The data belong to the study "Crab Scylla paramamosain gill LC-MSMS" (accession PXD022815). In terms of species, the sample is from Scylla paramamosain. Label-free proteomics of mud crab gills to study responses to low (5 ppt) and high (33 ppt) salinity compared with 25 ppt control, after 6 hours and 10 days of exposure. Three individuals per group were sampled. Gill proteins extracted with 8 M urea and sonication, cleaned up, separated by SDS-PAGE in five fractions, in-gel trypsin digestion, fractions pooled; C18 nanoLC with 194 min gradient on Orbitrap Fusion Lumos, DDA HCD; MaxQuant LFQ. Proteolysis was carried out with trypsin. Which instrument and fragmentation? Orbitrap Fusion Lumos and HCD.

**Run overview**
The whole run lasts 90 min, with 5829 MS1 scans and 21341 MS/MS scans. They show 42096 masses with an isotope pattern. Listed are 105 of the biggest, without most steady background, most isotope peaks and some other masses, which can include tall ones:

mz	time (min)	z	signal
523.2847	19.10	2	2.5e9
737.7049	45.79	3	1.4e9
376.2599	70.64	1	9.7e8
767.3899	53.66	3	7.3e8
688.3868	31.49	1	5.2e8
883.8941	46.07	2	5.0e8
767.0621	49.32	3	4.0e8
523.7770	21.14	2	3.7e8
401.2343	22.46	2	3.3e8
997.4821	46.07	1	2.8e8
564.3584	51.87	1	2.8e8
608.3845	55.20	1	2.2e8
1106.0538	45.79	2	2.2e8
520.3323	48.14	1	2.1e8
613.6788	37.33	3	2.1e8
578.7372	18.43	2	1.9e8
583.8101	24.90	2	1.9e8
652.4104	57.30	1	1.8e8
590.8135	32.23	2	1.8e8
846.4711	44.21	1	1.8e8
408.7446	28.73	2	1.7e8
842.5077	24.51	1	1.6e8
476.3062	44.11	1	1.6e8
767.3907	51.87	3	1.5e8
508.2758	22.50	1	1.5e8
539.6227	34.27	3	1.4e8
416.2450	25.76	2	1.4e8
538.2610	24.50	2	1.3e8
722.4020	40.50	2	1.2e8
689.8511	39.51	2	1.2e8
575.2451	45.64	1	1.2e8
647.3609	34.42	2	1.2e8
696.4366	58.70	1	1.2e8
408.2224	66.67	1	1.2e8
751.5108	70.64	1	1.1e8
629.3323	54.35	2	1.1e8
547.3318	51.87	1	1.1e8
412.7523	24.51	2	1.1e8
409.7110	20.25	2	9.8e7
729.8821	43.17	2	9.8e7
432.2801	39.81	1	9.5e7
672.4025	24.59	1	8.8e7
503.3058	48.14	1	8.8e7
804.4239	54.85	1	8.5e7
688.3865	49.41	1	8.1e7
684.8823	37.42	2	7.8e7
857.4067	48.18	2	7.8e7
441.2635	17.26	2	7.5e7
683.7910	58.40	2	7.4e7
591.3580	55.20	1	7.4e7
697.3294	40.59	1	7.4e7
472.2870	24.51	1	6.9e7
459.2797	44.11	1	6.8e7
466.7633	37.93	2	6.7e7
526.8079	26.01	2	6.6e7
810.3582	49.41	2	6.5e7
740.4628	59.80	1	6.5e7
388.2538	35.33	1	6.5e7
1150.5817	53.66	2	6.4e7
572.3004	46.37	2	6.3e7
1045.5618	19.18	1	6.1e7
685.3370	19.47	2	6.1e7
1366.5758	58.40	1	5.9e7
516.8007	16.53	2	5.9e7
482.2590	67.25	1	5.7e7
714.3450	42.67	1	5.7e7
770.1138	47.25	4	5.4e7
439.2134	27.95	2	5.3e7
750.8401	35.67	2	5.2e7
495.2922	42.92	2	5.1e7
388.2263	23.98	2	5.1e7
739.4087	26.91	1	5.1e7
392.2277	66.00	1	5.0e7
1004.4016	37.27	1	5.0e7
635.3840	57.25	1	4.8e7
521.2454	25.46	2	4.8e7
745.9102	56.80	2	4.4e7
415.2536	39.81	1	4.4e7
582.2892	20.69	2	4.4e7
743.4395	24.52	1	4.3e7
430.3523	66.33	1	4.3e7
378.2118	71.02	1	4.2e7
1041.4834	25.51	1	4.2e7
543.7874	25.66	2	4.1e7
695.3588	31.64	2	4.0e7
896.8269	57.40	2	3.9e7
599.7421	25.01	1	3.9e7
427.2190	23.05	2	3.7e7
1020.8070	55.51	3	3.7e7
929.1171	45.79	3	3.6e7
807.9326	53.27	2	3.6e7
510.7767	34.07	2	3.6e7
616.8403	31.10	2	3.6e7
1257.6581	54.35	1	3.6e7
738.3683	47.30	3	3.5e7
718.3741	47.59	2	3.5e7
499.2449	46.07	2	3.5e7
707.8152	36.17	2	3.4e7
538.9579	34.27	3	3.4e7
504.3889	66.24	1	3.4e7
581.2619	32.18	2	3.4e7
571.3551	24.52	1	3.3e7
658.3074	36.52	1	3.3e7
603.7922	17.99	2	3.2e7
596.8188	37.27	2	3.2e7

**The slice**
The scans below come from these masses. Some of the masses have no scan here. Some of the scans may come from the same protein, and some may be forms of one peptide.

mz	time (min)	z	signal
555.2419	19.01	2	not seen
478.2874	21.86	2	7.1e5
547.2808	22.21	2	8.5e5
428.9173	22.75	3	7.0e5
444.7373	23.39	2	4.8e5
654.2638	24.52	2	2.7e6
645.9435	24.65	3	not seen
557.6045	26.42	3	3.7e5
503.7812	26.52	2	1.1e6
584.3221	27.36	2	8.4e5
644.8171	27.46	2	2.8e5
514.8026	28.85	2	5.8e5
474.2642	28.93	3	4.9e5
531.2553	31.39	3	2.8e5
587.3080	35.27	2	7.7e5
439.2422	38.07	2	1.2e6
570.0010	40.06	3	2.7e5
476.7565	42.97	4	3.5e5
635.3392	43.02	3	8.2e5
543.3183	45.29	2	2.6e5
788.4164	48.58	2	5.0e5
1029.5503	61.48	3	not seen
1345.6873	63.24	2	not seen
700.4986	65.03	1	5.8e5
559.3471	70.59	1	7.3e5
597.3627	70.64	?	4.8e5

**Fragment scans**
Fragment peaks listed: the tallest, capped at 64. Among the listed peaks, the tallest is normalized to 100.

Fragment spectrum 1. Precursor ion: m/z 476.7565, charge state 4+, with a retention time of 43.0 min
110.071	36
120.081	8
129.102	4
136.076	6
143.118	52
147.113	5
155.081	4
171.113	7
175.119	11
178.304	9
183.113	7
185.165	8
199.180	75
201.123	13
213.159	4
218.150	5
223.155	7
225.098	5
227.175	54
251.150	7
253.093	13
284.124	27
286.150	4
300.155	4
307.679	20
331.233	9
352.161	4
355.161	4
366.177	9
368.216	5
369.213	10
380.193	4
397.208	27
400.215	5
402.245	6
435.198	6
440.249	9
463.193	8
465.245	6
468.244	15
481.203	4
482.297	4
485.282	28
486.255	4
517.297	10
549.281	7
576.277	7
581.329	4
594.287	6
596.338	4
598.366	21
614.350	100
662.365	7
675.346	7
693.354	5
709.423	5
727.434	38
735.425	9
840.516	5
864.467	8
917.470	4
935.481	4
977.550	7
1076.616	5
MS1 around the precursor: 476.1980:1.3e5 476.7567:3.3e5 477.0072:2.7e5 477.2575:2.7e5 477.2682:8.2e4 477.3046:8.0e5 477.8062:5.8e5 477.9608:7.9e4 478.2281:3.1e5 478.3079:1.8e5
Top candidate: GLEVDHLVIEHIM[Oxidation]VQR (highly likely)
Protein: Large ribosomal subunit protein uL22 (O3P69_003831, A0AAW0UDI0)
What each peak is: 110.071 immonium H | 143.118 a2+ | 171.113 b2+ | 175.119 y1+ | 286.150 y2-NH3+ | 300.155 b3+ | 368.216 y6-CH4SO++ | 400.215 y6++ | 402.245 y3+ | 485.282 y4-CH4SO+ | 549.281 y4+ | 598.366 y5-CH4SO+ | 662.365 y5+ | 735.425 y6-CH4SO+ | 864.467 y7-CH4SO+ | 977.550 y8-CH4SO+ | 1076.616 y9-CH4SO+

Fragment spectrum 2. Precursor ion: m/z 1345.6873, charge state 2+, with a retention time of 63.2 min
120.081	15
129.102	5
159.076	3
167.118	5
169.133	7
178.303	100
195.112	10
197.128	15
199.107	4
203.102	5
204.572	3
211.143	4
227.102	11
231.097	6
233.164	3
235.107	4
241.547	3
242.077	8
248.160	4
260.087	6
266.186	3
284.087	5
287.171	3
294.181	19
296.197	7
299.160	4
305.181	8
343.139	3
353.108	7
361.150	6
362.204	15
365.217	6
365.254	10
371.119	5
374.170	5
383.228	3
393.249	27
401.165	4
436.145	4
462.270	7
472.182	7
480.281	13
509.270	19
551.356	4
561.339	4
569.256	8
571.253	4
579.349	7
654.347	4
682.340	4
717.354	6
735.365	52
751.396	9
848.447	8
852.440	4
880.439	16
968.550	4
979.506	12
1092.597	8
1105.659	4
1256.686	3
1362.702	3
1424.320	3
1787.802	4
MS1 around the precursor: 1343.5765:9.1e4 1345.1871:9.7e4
Top candidate: TEN[Deamidated]GSFIPPVVSVGDEVLLPEFGGTK picked at isotope +1 (highly likely)
Protein: 10 kDa heat shock protein, mitochondrial (D2DSH6)
What each peak is: 120.081 immonium F | 129.102 y1-H2O+ | 203.102 a2+ | 231.097 b2+ | 242.077 internal-N[Deamidated]GS-H2O | 248.160 y2+ | 260.087 internal-N[Deamidated]GS | 287.171 y3-H2O+ | 294.181 internal-PPV | 296.197 internal-PVV | 305.181 y3+ | 362.204 y4+ | 374.170 internal-PEF | 383.228 internal-PVVS | 393.249 internal-PPVV | 401.165 internal-VGDE | 480.281 internal-PPVVS | 509.270 y5+ | 579.349 internal-PPVVSV | 717.354 y7-H2O+ | 735.365 y7+ | 848.447 y8+

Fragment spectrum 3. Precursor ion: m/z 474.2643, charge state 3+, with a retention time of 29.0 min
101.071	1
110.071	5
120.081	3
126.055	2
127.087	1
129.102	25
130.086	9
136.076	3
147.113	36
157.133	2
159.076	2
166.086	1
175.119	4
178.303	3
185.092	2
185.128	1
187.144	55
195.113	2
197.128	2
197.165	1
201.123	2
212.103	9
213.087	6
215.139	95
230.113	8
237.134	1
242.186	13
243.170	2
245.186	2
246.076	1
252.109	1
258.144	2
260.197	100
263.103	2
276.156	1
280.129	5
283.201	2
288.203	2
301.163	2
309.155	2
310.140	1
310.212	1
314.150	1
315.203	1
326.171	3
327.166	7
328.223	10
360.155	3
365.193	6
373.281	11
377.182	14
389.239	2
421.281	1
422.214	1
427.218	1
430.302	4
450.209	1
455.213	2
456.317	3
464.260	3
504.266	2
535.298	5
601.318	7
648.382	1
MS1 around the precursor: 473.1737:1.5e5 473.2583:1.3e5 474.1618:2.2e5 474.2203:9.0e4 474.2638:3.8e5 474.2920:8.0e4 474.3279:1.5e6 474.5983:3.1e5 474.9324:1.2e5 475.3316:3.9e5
Top candidate: LNHVAIATPDLEK (almost certain)
Protein: Methylmalonyl-CoA epimerase, mitochondrial (O3P69_000364, A0AAW0UX45)
What each peak is: 110.071 immonium H | 129.102 y1-H2O+ | 130.086 y1-NH3+ | 147.113 y1+ | 258.144 y2-H2O+ | 276.156 y2+ | 301.163 y5++ | 365.193 b3+ | 389.239 y3+ | 464.260 b4+ | 504.266 y4+ | 535.298 b5+ | 601.318 y5+ | 648.382 b6+

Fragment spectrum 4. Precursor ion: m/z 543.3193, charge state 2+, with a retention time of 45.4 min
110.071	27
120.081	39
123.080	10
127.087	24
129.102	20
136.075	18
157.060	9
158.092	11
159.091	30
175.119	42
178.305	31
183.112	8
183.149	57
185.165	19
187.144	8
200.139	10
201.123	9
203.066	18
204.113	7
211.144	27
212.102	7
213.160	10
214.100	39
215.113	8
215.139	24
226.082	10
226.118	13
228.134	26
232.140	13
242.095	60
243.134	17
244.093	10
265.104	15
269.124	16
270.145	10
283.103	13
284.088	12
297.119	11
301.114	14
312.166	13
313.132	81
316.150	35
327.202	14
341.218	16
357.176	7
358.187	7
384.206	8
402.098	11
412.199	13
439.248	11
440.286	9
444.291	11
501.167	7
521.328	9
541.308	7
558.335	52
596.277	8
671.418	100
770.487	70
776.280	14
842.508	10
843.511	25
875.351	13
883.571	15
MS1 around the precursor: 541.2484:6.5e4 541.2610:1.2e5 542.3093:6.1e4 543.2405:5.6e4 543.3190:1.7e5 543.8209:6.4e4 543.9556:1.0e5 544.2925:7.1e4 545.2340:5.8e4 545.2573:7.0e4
Top candidate: SDIVINLVGR (almost certain)
Protein: NADH dehydrogenase [ubiquinone] 1 alpha subcomplex subunit 9, mitochondrial (O3P69_008447, A0AAW0SLR9)
What each peak is: 158.092 y1-NH3+ | 175.119 y1+ | 203.066 b2+ | 215.113 y2-NH3+ | 232.140 y2+ | 316.150 b3+ | 327.202 internal-VIN | 341.218 internal-INL | 440.286 internal-IVIN | 444.291 y4+ | 541.308 y5-NH3+ | 558.335 y5+ | 671.418 y6+ | 770.487 y7+ | 883.571 y8+

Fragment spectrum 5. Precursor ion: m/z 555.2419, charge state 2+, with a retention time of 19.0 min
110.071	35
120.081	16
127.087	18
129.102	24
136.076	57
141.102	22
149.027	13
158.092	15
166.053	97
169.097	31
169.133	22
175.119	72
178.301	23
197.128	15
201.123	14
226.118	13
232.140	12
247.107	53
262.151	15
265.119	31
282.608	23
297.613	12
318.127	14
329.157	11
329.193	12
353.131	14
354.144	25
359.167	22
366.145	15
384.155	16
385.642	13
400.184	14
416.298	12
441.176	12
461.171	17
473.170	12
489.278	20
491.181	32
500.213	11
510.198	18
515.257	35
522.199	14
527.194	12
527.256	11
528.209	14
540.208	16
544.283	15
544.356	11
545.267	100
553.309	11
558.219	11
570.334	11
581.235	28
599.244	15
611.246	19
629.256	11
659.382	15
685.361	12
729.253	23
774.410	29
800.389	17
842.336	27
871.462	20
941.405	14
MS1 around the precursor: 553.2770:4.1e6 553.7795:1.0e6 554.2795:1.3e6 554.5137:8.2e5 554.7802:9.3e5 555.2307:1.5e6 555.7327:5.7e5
Top candidate: no reliable match

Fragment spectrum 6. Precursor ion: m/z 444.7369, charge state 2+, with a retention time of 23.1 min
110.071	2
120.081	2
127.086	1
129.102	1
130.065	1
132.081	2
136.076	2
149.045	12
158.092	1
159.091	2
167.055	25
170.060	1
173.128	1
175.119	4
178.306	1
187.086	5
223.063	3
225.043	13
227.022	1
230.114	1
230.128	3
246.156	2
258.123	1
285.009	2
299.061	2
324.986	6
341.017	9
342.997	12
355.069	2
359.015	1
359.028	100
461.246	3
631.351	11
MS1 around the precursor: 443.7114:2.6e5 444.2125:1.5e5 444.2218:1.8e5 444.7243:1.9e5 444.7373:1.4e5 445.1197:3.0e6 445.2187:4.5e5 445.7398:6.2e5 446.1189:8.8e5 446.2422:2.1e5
Top candidate: AWGITQGR (about even)
Protein: Large ribosomal subunit protein uL22 (O3P69_003831, A0AAW0UDI0), if the peptide is right
What each peak is: 158.092 y1-NH3+ | 159.091 immonium W | 175.119 y1+ | 230.128 a2+ | 258.123 b2+ | 461.246 y4+ | 631.351 y6+

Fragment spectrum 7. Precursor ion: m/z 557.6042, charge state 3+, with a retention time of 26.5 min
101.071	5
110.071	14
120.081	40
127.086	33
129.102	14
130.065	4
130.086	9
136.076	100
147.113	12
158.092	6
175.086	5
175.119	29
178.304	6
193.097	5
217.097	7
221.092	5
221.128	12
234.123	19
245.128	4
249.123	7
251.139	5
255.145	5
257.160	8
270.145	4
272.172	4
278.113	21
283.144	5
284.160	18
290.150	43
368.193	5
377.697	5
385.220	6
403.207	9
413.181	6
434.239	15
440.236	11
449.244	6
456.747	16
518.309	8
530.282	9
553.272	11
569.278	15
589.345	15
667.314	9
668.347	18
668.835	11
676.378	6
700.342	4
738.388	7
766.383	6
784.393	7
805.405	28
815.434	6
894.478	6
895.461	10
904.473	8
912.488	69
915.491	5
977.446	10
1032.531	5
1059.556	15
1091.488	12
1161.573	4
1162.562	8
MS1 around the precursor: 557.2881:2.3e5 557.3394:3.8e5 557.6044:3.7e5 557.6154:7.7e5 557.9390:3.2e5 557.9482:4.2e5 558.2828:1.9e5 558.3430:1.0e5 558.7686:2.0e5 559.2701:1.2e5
Top candidate: NFTFEQVHVEGAHR (almost certain)
Protein: NADH dehydrogenase [ubiquinone] 1 alpha subcomplex subunit 9, mitochondrial (O3P69_008447, A0AAW0SLR9)
What each peak is: 101.071 immonium Q | 110.071 immonium H | 120.081 immonium F | 158.092 y1-NH3+ | 175.119 y1+ | 234.123 a2+ | 403.207 y7++ | 440.236 y4+ | 569.278 y5+ | 668.347 y6+ | 805.405 y7+ | 904.473 y8+ | 1032.531 y9+ | 1161.573 y10+

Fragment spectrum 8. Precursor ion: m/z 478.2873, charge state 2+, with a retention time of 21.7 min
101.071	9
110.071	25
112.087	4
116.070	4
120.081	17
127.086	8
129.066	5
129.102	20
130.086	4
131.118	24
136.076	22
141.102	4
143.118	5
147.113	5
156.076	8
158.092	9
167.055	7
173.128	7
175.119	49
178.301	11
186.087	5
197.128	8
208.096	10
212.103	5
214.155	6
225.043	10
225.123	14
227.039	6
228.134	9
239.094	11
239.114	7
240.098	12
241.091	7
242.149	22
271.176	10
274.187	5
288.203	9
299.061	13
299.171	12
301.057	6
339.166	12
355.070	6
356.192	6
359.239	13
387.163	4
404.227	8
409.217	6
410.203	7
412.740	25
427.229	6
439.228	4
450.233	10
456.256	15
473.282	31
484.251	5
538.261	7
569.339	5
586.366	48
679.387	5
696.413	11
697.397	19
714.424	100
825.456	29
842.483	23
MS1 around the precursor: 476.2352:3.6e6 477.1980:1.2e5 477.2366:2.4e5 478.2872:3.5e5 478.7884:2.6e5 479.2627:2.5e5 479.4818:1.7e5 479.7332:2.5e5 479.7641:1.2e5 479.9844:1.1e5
Top candidate: IQQLNAIR (almost certain)
Protein: Myosin motor domain-containing protein (O3P69_018921, A0AAW0SHC1)
What each peak is: 101.071 immonium Q | 112.087 immonium R-NH3 | 158.092 y1-NH3+ | 175.119 y1+ | 186.087 internal-NA | 214.155 a2+ | 225.123 b2-NH3+ | 228.134 internal-LN | 242.149 b2+ | 271.176 y2-NH3+ | 288.203 y2+ | 299.171 internal-LNA | 356.192 internal-QLN | 359.239 y3+ | 427.229 internal-QLNA | 456.256 y4-NH3+ | 473.282 y4+ | 484.251 internal-QQLN | 569.339 y5-NH3+ | 586.366 y5+ | 697.397 y6-NH3+ | 714.424 y6+ | 825.456 y7-NH3+ | 842.483 y7+

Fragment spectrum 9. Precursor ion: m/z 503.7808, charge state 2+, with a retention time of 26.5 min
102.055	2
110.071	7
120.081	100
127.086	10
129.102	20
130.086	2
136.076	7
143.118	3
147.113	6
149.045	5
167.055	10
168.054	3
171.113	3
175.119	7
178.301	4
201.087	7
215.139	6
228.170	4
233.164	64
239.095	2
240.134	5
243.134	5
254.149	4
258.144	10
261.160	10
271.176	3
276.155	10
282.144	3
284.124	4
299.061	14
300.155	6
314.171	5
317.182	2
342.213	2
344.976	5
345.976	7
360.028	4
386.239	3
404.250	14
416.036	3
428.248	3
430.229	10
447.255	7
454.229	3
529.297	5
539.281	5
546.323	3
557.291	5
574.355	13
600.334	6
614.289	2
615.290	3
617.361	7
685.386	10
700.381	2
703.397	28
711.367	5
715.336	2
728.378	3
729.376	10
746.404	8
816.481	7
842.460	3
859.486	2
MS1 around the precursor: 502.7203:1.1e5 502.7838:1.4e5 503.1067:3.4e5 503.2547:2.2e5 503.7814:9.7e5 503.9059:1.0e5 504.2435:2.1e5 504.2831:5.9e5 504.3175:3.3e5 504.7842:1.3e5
Top candidate: unknown

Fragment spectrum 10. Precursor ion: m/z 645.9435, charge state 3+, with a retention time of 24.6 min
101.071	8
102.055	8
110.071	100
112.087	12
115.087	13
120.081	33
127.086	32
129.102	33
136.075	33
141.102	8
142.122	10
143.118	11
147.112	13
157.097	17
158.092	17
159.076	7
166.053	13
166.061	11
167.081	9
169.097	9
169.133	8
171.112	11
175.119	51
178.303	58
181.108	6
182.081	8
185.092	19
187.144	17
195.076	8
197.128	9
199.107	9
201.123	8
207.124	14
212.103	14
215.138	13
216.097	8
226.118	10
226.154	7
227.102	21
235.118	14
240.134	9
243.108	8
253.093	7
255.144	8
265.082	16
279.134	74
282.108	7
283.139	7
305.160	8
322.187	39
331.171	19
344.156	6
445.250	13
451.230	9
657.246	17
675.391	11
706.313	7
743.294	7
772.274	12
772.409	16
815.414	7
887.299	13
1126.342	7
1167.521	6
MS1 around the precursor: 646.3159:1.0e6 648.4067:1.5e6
Top candidate: unidentified

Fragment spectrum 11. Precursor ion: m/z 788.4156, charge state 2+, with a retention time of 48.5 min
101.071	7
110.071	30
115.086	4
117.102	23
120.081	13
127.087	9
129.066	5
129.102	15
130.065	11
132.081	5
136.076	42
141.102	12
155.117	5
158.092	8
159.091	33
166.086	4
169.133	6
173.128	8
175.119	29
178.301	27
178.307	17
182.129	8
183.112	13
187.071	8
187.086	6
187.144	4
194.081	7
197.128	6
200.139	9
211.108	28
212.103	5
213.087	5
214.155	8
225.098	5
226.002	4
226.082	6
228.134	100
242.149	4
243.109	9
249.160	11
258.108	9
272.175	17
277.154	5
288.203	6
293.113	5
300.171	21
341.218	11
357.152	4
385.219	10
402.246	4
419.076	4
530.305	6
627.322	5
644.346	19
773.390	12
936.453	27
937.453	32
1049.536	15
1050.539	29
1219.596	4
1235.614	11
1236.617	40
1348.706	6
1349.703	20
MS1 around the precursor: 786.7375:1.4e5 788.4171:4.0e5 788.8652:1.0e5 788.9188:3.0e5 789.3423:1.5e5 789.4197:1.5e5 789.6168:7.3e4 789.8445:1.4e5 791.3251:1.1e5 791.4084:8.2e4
Top candidate: VQIWLYENQNLR (almost certain)
Protein: Small nuclear ribonucleoprotein E (O3P69_008154, A0AAW0T233)
What each peak is: 101.071 immonium Q | 136.076 immonium Y | 158.092 y1-NH3+ | 159.091 immonium W | 175.119 y1+ | 200.139 a2+ | 211.108 b2-NH3+ | 214.155 internal-QI-CO | 228.134 b2+ | 242.149 internal-QI | 243.109 internal-NQ | 249.160 internal-LY-CO | 272.175 internal-IW-CO | 277.154 internal-LY | 288.203 y2+ | 293.113 internal-YE | 300.171 internal-IW | 341.218 b3+ | 357.152 internal-NQN | 385.219 y3-NH3+ | 402.246 y3+ | 530.305 y4+ | 627.322 y5-NH3+ | 644.346 y5+ | 773.390 y6+ | 936.453 y7+ | 937.453 y7+ M+1 | 1049.536 y8+ | 1235.614 y9+ | 1348.706 y10+

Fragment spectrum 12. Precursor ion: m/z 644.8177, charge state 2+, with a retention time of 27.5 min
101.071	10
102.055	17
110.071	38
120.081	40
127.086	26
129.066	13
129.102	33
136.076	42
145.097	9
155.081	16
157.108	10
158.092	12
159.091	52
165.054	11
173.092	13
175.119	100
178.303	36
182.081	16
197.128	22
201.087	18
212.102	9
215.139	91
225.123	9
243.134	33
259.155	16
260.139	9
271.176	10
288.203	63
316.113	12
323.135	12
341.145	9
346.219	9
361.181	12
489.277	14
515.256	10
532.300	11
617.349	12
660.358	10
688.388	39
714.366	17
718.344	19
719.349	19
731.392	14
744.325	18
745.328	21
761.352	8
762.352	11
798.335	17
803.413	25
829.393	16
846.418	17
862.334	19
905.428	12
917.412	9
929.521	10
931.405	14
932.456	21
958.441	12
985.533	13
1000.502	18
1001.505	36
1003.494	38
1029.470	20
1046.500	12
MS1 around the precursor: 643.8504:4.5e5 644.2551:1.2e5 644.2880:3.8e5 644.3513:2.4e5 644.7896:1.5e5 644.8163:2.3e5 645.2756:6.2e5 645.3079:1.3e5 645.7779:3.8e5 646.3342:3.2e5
Top candidate: ELAEDAQWK[Carbamyl]R (highly likely)
Protein: Calponin-homology (CH) domain-containing protein (O3P69_012876, A0AAW0TUK1)
What each peak is: 101.071 immonium Q | 102.055 a1+ | 157.108 y1-H2O+ | 158.092 y1-NH3+ | 159.091 immonium W | 175.119 y1+ | 215.139 a2+ | 225.123 b2-H2O+ | 243.134 b2+ | 316.113 internal-AED | 346.219 y2+ | 532.300 y3+ | 660.358 y4+ | 714.366 y5-NH3+ | 731.392 y5+ | 829.393 y6-NH3+ | 846.418 y6+ | 958.441 y7-NH3+ | 1029.470 y8-NH3+ | 1046.500 y8+

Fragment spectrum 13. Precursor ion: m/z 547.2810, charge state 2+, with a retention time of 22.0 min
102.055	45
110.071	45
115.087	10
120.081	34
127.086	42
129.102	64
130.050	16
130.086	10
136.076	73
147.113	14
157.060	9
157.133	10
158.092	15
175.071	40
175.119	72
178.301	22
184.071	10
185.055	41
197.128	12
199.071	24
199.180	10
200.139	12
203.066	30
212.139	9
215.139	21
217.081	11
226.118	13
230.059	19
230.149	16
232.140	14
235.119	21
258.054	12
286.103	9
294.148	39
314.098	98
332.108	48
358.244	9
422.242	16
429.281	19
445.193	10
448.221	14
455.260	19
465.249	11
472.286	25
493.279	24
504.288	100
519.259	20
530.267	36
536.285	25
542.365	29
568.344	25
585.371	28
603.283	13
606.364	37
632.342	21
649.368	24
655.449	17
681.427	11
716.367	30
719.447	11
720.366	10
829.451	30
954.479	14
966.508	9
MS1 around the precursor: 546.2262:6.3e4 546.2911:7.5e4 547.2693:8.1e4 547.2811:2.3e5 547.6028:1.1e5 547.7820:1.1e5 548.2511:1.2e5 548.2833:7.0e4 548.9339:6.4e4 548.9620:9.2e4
Top candidate: DSEILAK[Carbamyl]M[Oxidation]K (highly likely)
Protein: 10 kDa heat shock protein, mitochondrial (D2DSH6)
What each peak is: 102.055 immonium E | 129.102 y1-H2O+ | 130.086 y1-NH3+ | 147.113 y1+ | 175.071 a2+ | 185.055 b2-H2O+ | 203.066 b2+ | 230.149 y2-CH4SO+ | 294.148 y2+ | 314.098 b3-H2O+ | 332.108 b3+ | 445.193 b4+ | 448.221 y3-NH3+ | 465.249 y3+ | 472.286 y4-CH4SO+ | 519.259 y4-NH3+ | 536.285 y4+ | 585.371 y5-CH4SO+ | 632.342 y5-NH3+ | 649.368 y5+

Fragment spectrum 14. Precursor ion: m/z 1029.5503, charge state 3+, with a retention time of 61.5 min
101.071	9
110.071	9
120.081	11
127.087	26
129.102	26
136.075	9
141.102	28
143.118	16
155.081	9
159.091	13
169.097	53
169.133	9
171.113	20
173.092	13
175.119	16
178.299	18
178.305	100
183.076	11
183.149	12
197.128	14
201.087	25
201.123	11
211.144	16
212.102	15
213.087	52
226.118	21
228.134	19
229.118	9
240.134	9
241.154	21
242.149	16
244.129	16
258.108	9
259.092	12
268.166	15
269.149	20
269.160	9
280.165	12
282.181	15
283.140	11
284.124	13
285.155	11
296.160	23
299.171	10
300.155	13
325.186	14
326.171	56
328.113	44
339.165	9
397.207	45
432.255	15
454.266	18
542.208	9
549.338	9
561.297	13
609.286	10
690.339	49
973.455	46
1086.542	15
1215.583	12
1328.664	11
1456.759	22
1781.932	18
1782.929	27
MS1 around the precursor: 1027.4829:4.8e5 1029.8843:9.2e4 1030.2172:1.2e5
Top candidate: EALGLPAIDPDLVPLDKIELPADEELGSR picked at isotope +1 (highly likely)
Protein: NADH dehydrogenase [ubiquinone] 1 beta subcomplex subunit 11, mitochondrial (O3P69_005733, A0AAW0UAH0)
What each peak is: 173.092 a2+ | 175.119 y1+ | 183.076 b2-H2O+ | 201.087 b2+ | 242.149 internal-ALG | 268.166 internal-GLP | 282.181 internal-LPA | 284.124 internal-PAD | 296.160 b3-H2O+ | 300.155 internal-AID | 326.171 internal-IDP | 328.113 internal-DPD | 397.207 internal-PAID | 432.255 y4+ | 454.266 internal-PLDK | 542.208 internal-PADEE | 561.297 y5+ | 609.286 internal-PAIDPD | 690.339 y6+ | 973.455 y9+ | 1086.542 y10+ | 1215.583 y11+ | 1328.664 y12+ | 1456.759 y13+ | 1781.932 y16+ | 1782.929 y16+ M+1

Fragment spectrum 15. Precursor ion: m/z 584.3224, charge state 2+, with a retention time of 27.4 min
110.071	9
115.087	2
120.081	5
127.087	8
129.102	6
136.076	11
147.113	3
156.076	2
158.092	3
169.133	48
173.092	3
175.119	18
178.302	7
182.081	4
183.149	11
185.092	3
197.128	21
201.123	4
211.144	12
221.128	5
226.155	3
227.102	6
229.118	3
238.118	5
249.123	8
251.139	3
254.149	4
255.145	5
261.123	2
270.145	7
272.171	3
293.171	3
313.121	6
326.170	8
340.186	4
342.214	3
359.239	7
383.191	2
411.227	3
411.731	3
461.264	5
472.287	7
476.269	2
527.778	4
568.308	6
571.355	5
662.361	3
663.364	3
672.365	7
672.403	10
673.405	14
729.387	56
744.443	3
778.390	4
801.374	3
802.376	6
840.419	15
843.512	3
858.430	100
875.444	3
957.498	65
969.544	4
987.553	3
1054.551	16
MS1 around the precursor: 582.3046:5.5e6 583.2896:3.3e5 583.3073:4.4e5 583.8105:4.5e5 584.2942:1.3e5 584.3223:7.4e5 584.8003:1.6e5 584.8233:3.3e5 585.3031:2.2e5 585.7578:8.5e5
Top candidate: LPENLESIPR (more likely than not)
Protein: CG-1 domain-containing protein (O3P69_004432, A0AAW0UEI9), if the peptide is right
What each peak is: 158.092 y1-NH3+ | 175.119 y1+ | 183.149 a2+ | 211.144 b2+ | 255.145 y2-NH3+ | 272.171 y2+ | 340.186 b3+ | 472.287 y4+ | 527.778 y9++ | 957.498 y8+ | 1054.551 y9+

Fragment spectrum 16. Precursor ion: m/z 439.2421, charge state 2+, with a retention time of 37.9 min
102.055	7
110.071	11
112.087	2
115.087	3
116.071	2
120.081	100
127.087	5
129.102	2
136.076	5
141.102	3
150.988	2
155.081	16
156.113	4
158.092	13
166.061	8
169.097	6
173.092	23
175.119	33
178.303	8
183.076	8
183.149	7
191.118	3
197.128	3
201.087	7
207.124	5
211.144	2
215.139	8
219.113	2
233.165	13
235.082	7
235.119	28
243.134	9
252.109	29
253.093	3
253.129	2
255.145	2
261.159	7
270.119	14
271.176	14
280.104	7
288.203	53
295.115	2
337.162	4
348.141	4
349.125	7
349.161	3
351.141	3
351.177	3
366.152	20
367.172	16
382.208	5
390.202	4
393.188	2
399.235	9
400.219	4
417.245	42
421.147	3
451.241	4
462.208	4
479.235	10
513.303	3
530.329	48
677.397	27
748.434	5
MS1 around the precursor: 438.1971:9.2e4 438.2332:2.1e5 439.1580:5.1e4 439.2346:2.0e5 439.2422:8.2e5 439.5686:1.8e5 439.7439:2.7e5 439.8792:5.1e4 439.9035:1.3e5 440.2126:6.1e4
Top candidate: EAFLELR (almost certain)
Protein: NADH dehydrogenase [ubiquinone] 1 beta subcomplex subunit 11, mitochondrial (O3P69_005733, A0AAW0UAH0)
What each peak is: 102.055 a1+ | 112.087 immonium R-NH3 | 120.081 immonium F | 158.092 y1-NH3+ | 173.092 a2+ | 175.119 y1+ | 183.076 b2-H2O+ | 191.118 internal-AF-CO | 201.087 b2+ | 215.139 internal-LE-CO | 219.113 internal-AF | 233.165 internal-FL-CO | 243.134 internal-LE | 261.159 internal-FL | 271.176 y2-NH3+ | 288.203 y2+ | 390.202 internal-FLE | 399.235 y3-H2O+ | 400.219 y3-NH3+ | 417.245 y3+ | 513.303 y4-NH3+ | 530.329 y4+ | 677.397 y5+ | 748.434 y6+

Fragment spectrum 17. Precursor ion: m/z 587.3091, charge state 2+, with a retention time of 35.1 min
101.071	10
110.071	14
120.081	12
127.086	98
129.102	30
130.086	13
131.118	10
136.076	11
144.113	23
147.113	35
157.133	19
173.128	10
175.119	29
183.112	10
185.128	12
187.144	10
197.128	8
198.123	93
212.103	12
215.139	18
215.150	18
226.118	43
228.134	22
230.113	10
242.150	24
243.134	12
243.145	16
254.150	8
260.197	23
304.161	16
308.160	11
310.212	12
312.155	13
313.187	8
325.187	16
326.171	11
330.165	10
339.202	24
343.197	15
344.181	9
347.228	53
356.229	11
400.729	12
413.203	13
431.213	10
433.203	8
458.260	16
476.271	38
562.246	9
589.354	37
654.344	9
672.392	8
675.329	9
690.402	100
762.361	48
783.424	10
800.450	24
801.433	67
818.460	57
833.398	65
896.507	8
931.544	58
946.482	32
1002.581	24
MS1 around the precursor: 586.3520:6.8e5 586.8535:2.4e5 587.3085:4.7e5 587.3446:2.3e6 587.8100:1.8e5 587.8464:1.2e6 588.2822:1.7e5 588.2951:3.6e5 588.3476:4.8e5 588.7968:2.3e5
Top candidate: AGVLASLEEER (almost certain)
Protein: Myosin motor domain-containing protein (O3P69_018921, A0AAW0SHC1)
What each peak is: 101.071 a2+ | 175.119 y1+ | 228.134 b3+ | 304.161 y2+ | 433.203 y3+ | 562.246 y4+ | 675.329 y5+ | 762.361 y6+ | 833.398 y7+ | 946.482 y8+

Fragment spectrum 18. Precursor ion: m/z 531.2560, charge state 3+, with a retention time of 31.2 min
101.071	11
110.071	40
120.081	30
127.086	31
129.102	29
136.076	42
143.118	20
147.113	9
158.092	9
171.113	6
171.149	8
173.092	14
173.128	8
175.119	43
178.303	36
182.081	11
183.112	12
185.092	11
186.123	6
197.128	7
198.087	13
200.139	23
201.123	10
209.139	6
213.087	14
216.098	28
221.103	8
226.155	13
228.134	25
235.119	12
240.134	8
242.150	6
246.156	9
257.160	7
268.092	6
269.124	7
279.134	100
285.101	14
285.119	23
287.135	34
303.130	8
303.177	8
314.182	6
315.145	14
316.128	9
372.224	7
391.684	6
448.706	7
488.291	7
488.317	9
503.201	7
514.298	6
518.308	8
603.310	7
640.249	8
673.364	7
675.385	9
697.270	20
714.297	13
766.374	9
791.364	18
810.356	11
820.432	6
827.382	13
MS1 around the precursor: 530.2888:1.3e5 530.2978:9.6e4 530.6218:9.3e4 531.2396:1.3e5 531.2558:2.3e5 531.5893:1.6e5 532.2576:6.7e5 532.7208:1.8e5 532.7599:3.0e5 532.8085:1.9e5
Top candidate: unidentified

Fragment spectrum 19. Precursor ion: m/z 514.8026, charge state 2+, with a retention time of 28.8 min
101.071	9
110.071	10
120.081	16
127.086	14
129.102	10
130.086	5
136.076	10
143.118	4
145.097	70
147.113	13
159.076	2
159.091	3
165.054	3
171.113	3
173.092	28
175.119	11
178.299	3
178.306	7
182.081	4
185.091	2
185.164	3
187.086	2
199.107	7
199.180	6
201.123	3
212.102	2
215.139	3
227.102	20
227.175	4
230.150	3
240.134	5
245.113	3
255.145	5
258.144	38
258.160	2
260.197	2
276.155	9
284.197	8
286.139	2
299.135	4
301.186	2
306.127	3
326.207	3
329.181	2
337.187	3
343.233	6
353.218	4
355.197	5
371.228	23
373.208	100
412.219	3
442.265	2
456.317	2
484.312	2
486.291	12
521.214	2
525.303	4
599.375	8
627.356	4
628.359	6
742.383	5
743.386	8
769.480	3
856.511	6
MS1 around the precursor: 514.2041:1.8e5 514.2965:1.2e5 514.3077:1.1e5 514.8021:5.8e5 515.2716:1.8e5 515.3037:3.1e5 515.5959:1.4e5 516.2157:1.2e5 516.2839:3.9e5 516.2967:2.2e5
Top candidate: TASGILIPEK (almost certain)
Protein: 10 kDa heat shock protein, mitochondrial (D2DSH6)
What each peak is: 129.102 y1-H2O+ | 130.086 y1-NH3+ | 143.118 internal-GI-CO | 145.097 a2+ | 147.113 y1+ | 159.076 internal-AS | 171.113 internal-GI | 173.092 b2+ | 199.107 internal-PE-CO | 199.180 internal-IL-CO | 227.102 internal-PE | 227.175 internal-IL | 258.144 y2-H2O+ | 276.155 y2+ | 284.197 internal-GIL | 299.135 b4-H2O+ | 329.181 internal-ASGI | 355.197 y3-H2O+ | 371.228 internal-SGIL | 373.208 y3+ | 412.219 b5-H2O+ | 486.291 y4+ | 525.303 b6-H2O+ | 599.375 y5+ | 769.480 y7+ | 856.511 y8+

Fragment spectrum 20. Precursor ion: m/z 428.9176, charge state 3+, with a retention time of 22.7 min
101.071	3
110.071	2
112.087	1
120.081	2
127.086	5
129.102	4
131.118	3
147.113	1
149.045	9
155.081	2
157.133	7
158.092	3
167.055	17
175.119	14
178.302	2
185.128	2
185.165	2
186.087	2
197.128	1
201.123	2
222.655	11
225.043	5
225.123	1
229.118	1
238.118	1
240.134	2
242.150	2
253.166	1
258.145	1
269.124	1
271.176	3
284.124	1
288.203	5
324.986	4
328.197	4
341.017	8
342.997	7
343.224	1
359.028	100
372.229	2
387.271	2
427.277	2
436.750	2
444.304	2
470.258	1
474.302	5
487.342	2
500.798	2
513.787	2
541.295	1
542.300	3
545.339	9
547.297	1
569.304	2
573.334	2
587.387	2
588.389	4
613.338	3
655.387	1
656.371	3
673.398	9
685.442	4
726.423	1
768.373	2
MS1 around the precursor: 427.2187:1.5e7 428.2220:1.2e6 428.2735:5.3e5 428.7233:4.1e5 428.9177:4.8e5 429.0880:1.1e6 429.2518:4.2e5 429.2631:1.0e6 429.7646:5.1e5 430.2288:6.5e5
Top candidate: ISGARGIQDVLR (almost certain)
Protein: T-complex protein 1 subunit zeta (O3P69_000743, A0AAW0UQW5)
What each peak is: 101.071 immonium Q | 112.087 immonium R-NH3 | 158.092 y1-NH3+ | 175.119 y1+ | 201.123 b2+ | 240.134 b3-H2O+ | 258.145 b3+ | 271.176 y2-NH3+ | 288.203 y2+ | 328.197 b7++ | 387.271 y3+ | 542.300 b6+ | 547.297 b11-NH3++ | 655.387 b7+

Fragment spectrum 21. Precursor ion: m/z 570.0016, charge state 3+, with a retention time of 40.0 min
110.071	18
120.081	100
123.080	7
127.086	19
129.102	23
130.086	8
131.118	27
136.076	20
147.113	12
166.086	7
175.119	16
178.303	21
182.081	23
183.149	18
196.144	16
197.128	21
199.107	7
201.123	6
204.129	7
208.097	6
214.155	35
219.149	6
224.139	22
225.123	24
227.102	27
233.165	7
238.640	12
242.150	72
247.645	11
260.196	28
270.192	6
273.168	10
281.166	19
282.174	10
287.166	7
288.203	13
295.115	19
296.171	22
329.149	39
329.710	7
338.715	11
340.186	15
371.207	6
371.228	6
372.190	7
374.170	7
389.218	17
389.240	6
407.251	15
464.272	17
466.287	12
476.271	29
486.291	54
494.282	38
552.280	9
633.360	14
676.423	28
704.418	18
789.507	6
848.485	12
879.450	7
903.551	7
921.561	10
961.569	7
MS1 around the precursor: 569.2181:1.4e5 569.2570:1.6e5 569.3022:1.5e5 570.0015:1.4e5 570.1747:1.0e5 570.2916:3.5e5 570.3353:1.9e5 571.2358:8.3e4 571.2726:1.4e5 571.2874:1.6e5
Top candidate: no peptide assigned

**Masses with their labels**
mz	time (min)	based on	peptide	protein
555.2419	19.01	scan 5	no label	-
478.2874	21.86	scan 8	IQQLNAIR	Myosin motor domain-containing protein (A0AAW0SHC1)
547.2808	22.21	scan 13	DSEILAK[Carbamyl]M[Oxidation]K	10 kDa heat shock protein, mitochondrial (D2DSH6)
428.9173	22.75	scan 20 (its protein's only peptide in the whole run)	ISGARGIQDVLR	T-complex protein 1 subunit zeta (A0AAW0UQW5) (rests on one peptide)
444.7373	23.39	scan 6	AWGITQGR (uncertain)	Large ribosomal subunit protein uL22 (A0AAW0UDI0), if the peptide is right
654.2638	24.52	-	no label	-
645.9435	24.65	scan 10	no label	-
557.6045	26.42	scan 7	NFTFEQVHVEGAHR	NADH dehydrogenase [ubiquinone] 1 alpha subcomplex subunit 9, mitochondrial (A0AAW0SLR9)
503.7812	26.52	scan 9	no label	-
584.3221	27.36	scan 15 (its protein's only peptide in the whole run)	LPENLESIPR (uncertain)	CG-1 domain-containing protein (A0AAW0UEI9), if the peptide is right (rests on one peptide)
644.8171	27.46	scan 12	ELAEDAQWK[Carbamyl]R	Calponin-homology (CH) domain-containing protein (A0AAW0TUK1)
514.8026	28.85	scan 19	TASGILIPEK	10 kDa heat shock protein, mitochondrial (D2DSH6)
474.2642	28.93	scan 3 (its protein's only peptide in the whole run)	LNHVAIATPDLEK	Methylmalonyl-CoA epimerase, mitochondrial (A0AAW0UX45) (rests on one peptide)
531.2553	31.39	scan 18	no label	-
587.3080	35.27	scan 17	AGVLASLEEER	Myosin motor domain-containing protein (A0AAW0SHC1)
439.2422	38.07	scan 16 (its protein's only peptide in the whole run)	EAFLELR	NADH dehydrogenase [ubiquinone] 1 beta subcomplex subunit 11, mitochondrial (A0AAW0UAH0) (rests on one peptide)
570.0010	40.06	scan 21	no label	-
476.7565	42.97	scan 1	GLEVDHLVIEHIM[Oxidation]VQR	Large ribosomal subunit protein uL22 (A0AAW0UDI0)
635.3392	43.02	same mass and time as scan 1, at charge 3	GLEVDHLVIEHIM[Oxidation]VQR	Large ribosomal subunit protein uL22 (A0AAW0UDI0)
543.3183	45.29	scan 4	SDIVINLVGR	NADH dehydrogenase [ubiquinone] 1 alpha subcomplex subunit 9, mitochondrial (A0AAW0SLR9)
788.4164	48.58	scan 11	VQIWLYENQNLR	Small nuclear ribonucleoprotein E (A0AAW0T233)
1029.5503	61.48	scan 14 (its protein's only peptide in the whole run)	EALGLPAIDPDLVPLDKIELPADEELGSR picked at isotope +1	NADH dehydrogenase [ubiquinone] 1 beta subcomplex subunit 11, mitochondrial (A0AAW0UAH0) (rests on one peptide)
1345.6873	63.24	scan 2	TEN[Deamidated]GSFIPPVVSVGDEVLLPEFGGTK picked at isotope +1	10 kDa heat shock protein, mitochondrial (D2DSH6)
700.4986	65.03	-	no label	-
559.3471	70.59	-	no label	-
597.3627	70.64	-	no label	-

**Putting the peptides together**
- Scans 2, 13 and 19: 3 peptides of 10 kDa heat shock protein, mitochondrial (D2DSH6). These scans cover residues 26-35, 54-79 and 92-100 of its 102 residues.
- Scans 4 and 7: 2 peptides of NADH dehydrogenase [ubiquinone] 1 alpha subcomplex subunit 9, mitochondrial (O3P69_008447, A0AAW0SLR9). These scans cover residues 125-134 and 140-153 of its 399 residues.
- Scans 8 and 17: 2 peptides of Myosin motor domain-containing protein (O3P69_018921, A0AAW0SHC1). These scans cover residues 432-442 and 470-477 of its 1675 residues.
- Scans 14 and 16: 2 peptides of NADH dehydrogenase [ubiquinone] 1 beta subcomplex subunit 11, mitochondrial (O3P69_005733, A0AAW0UAH0). These scans cover residues 114-120 and 123-151 of its 155 residues.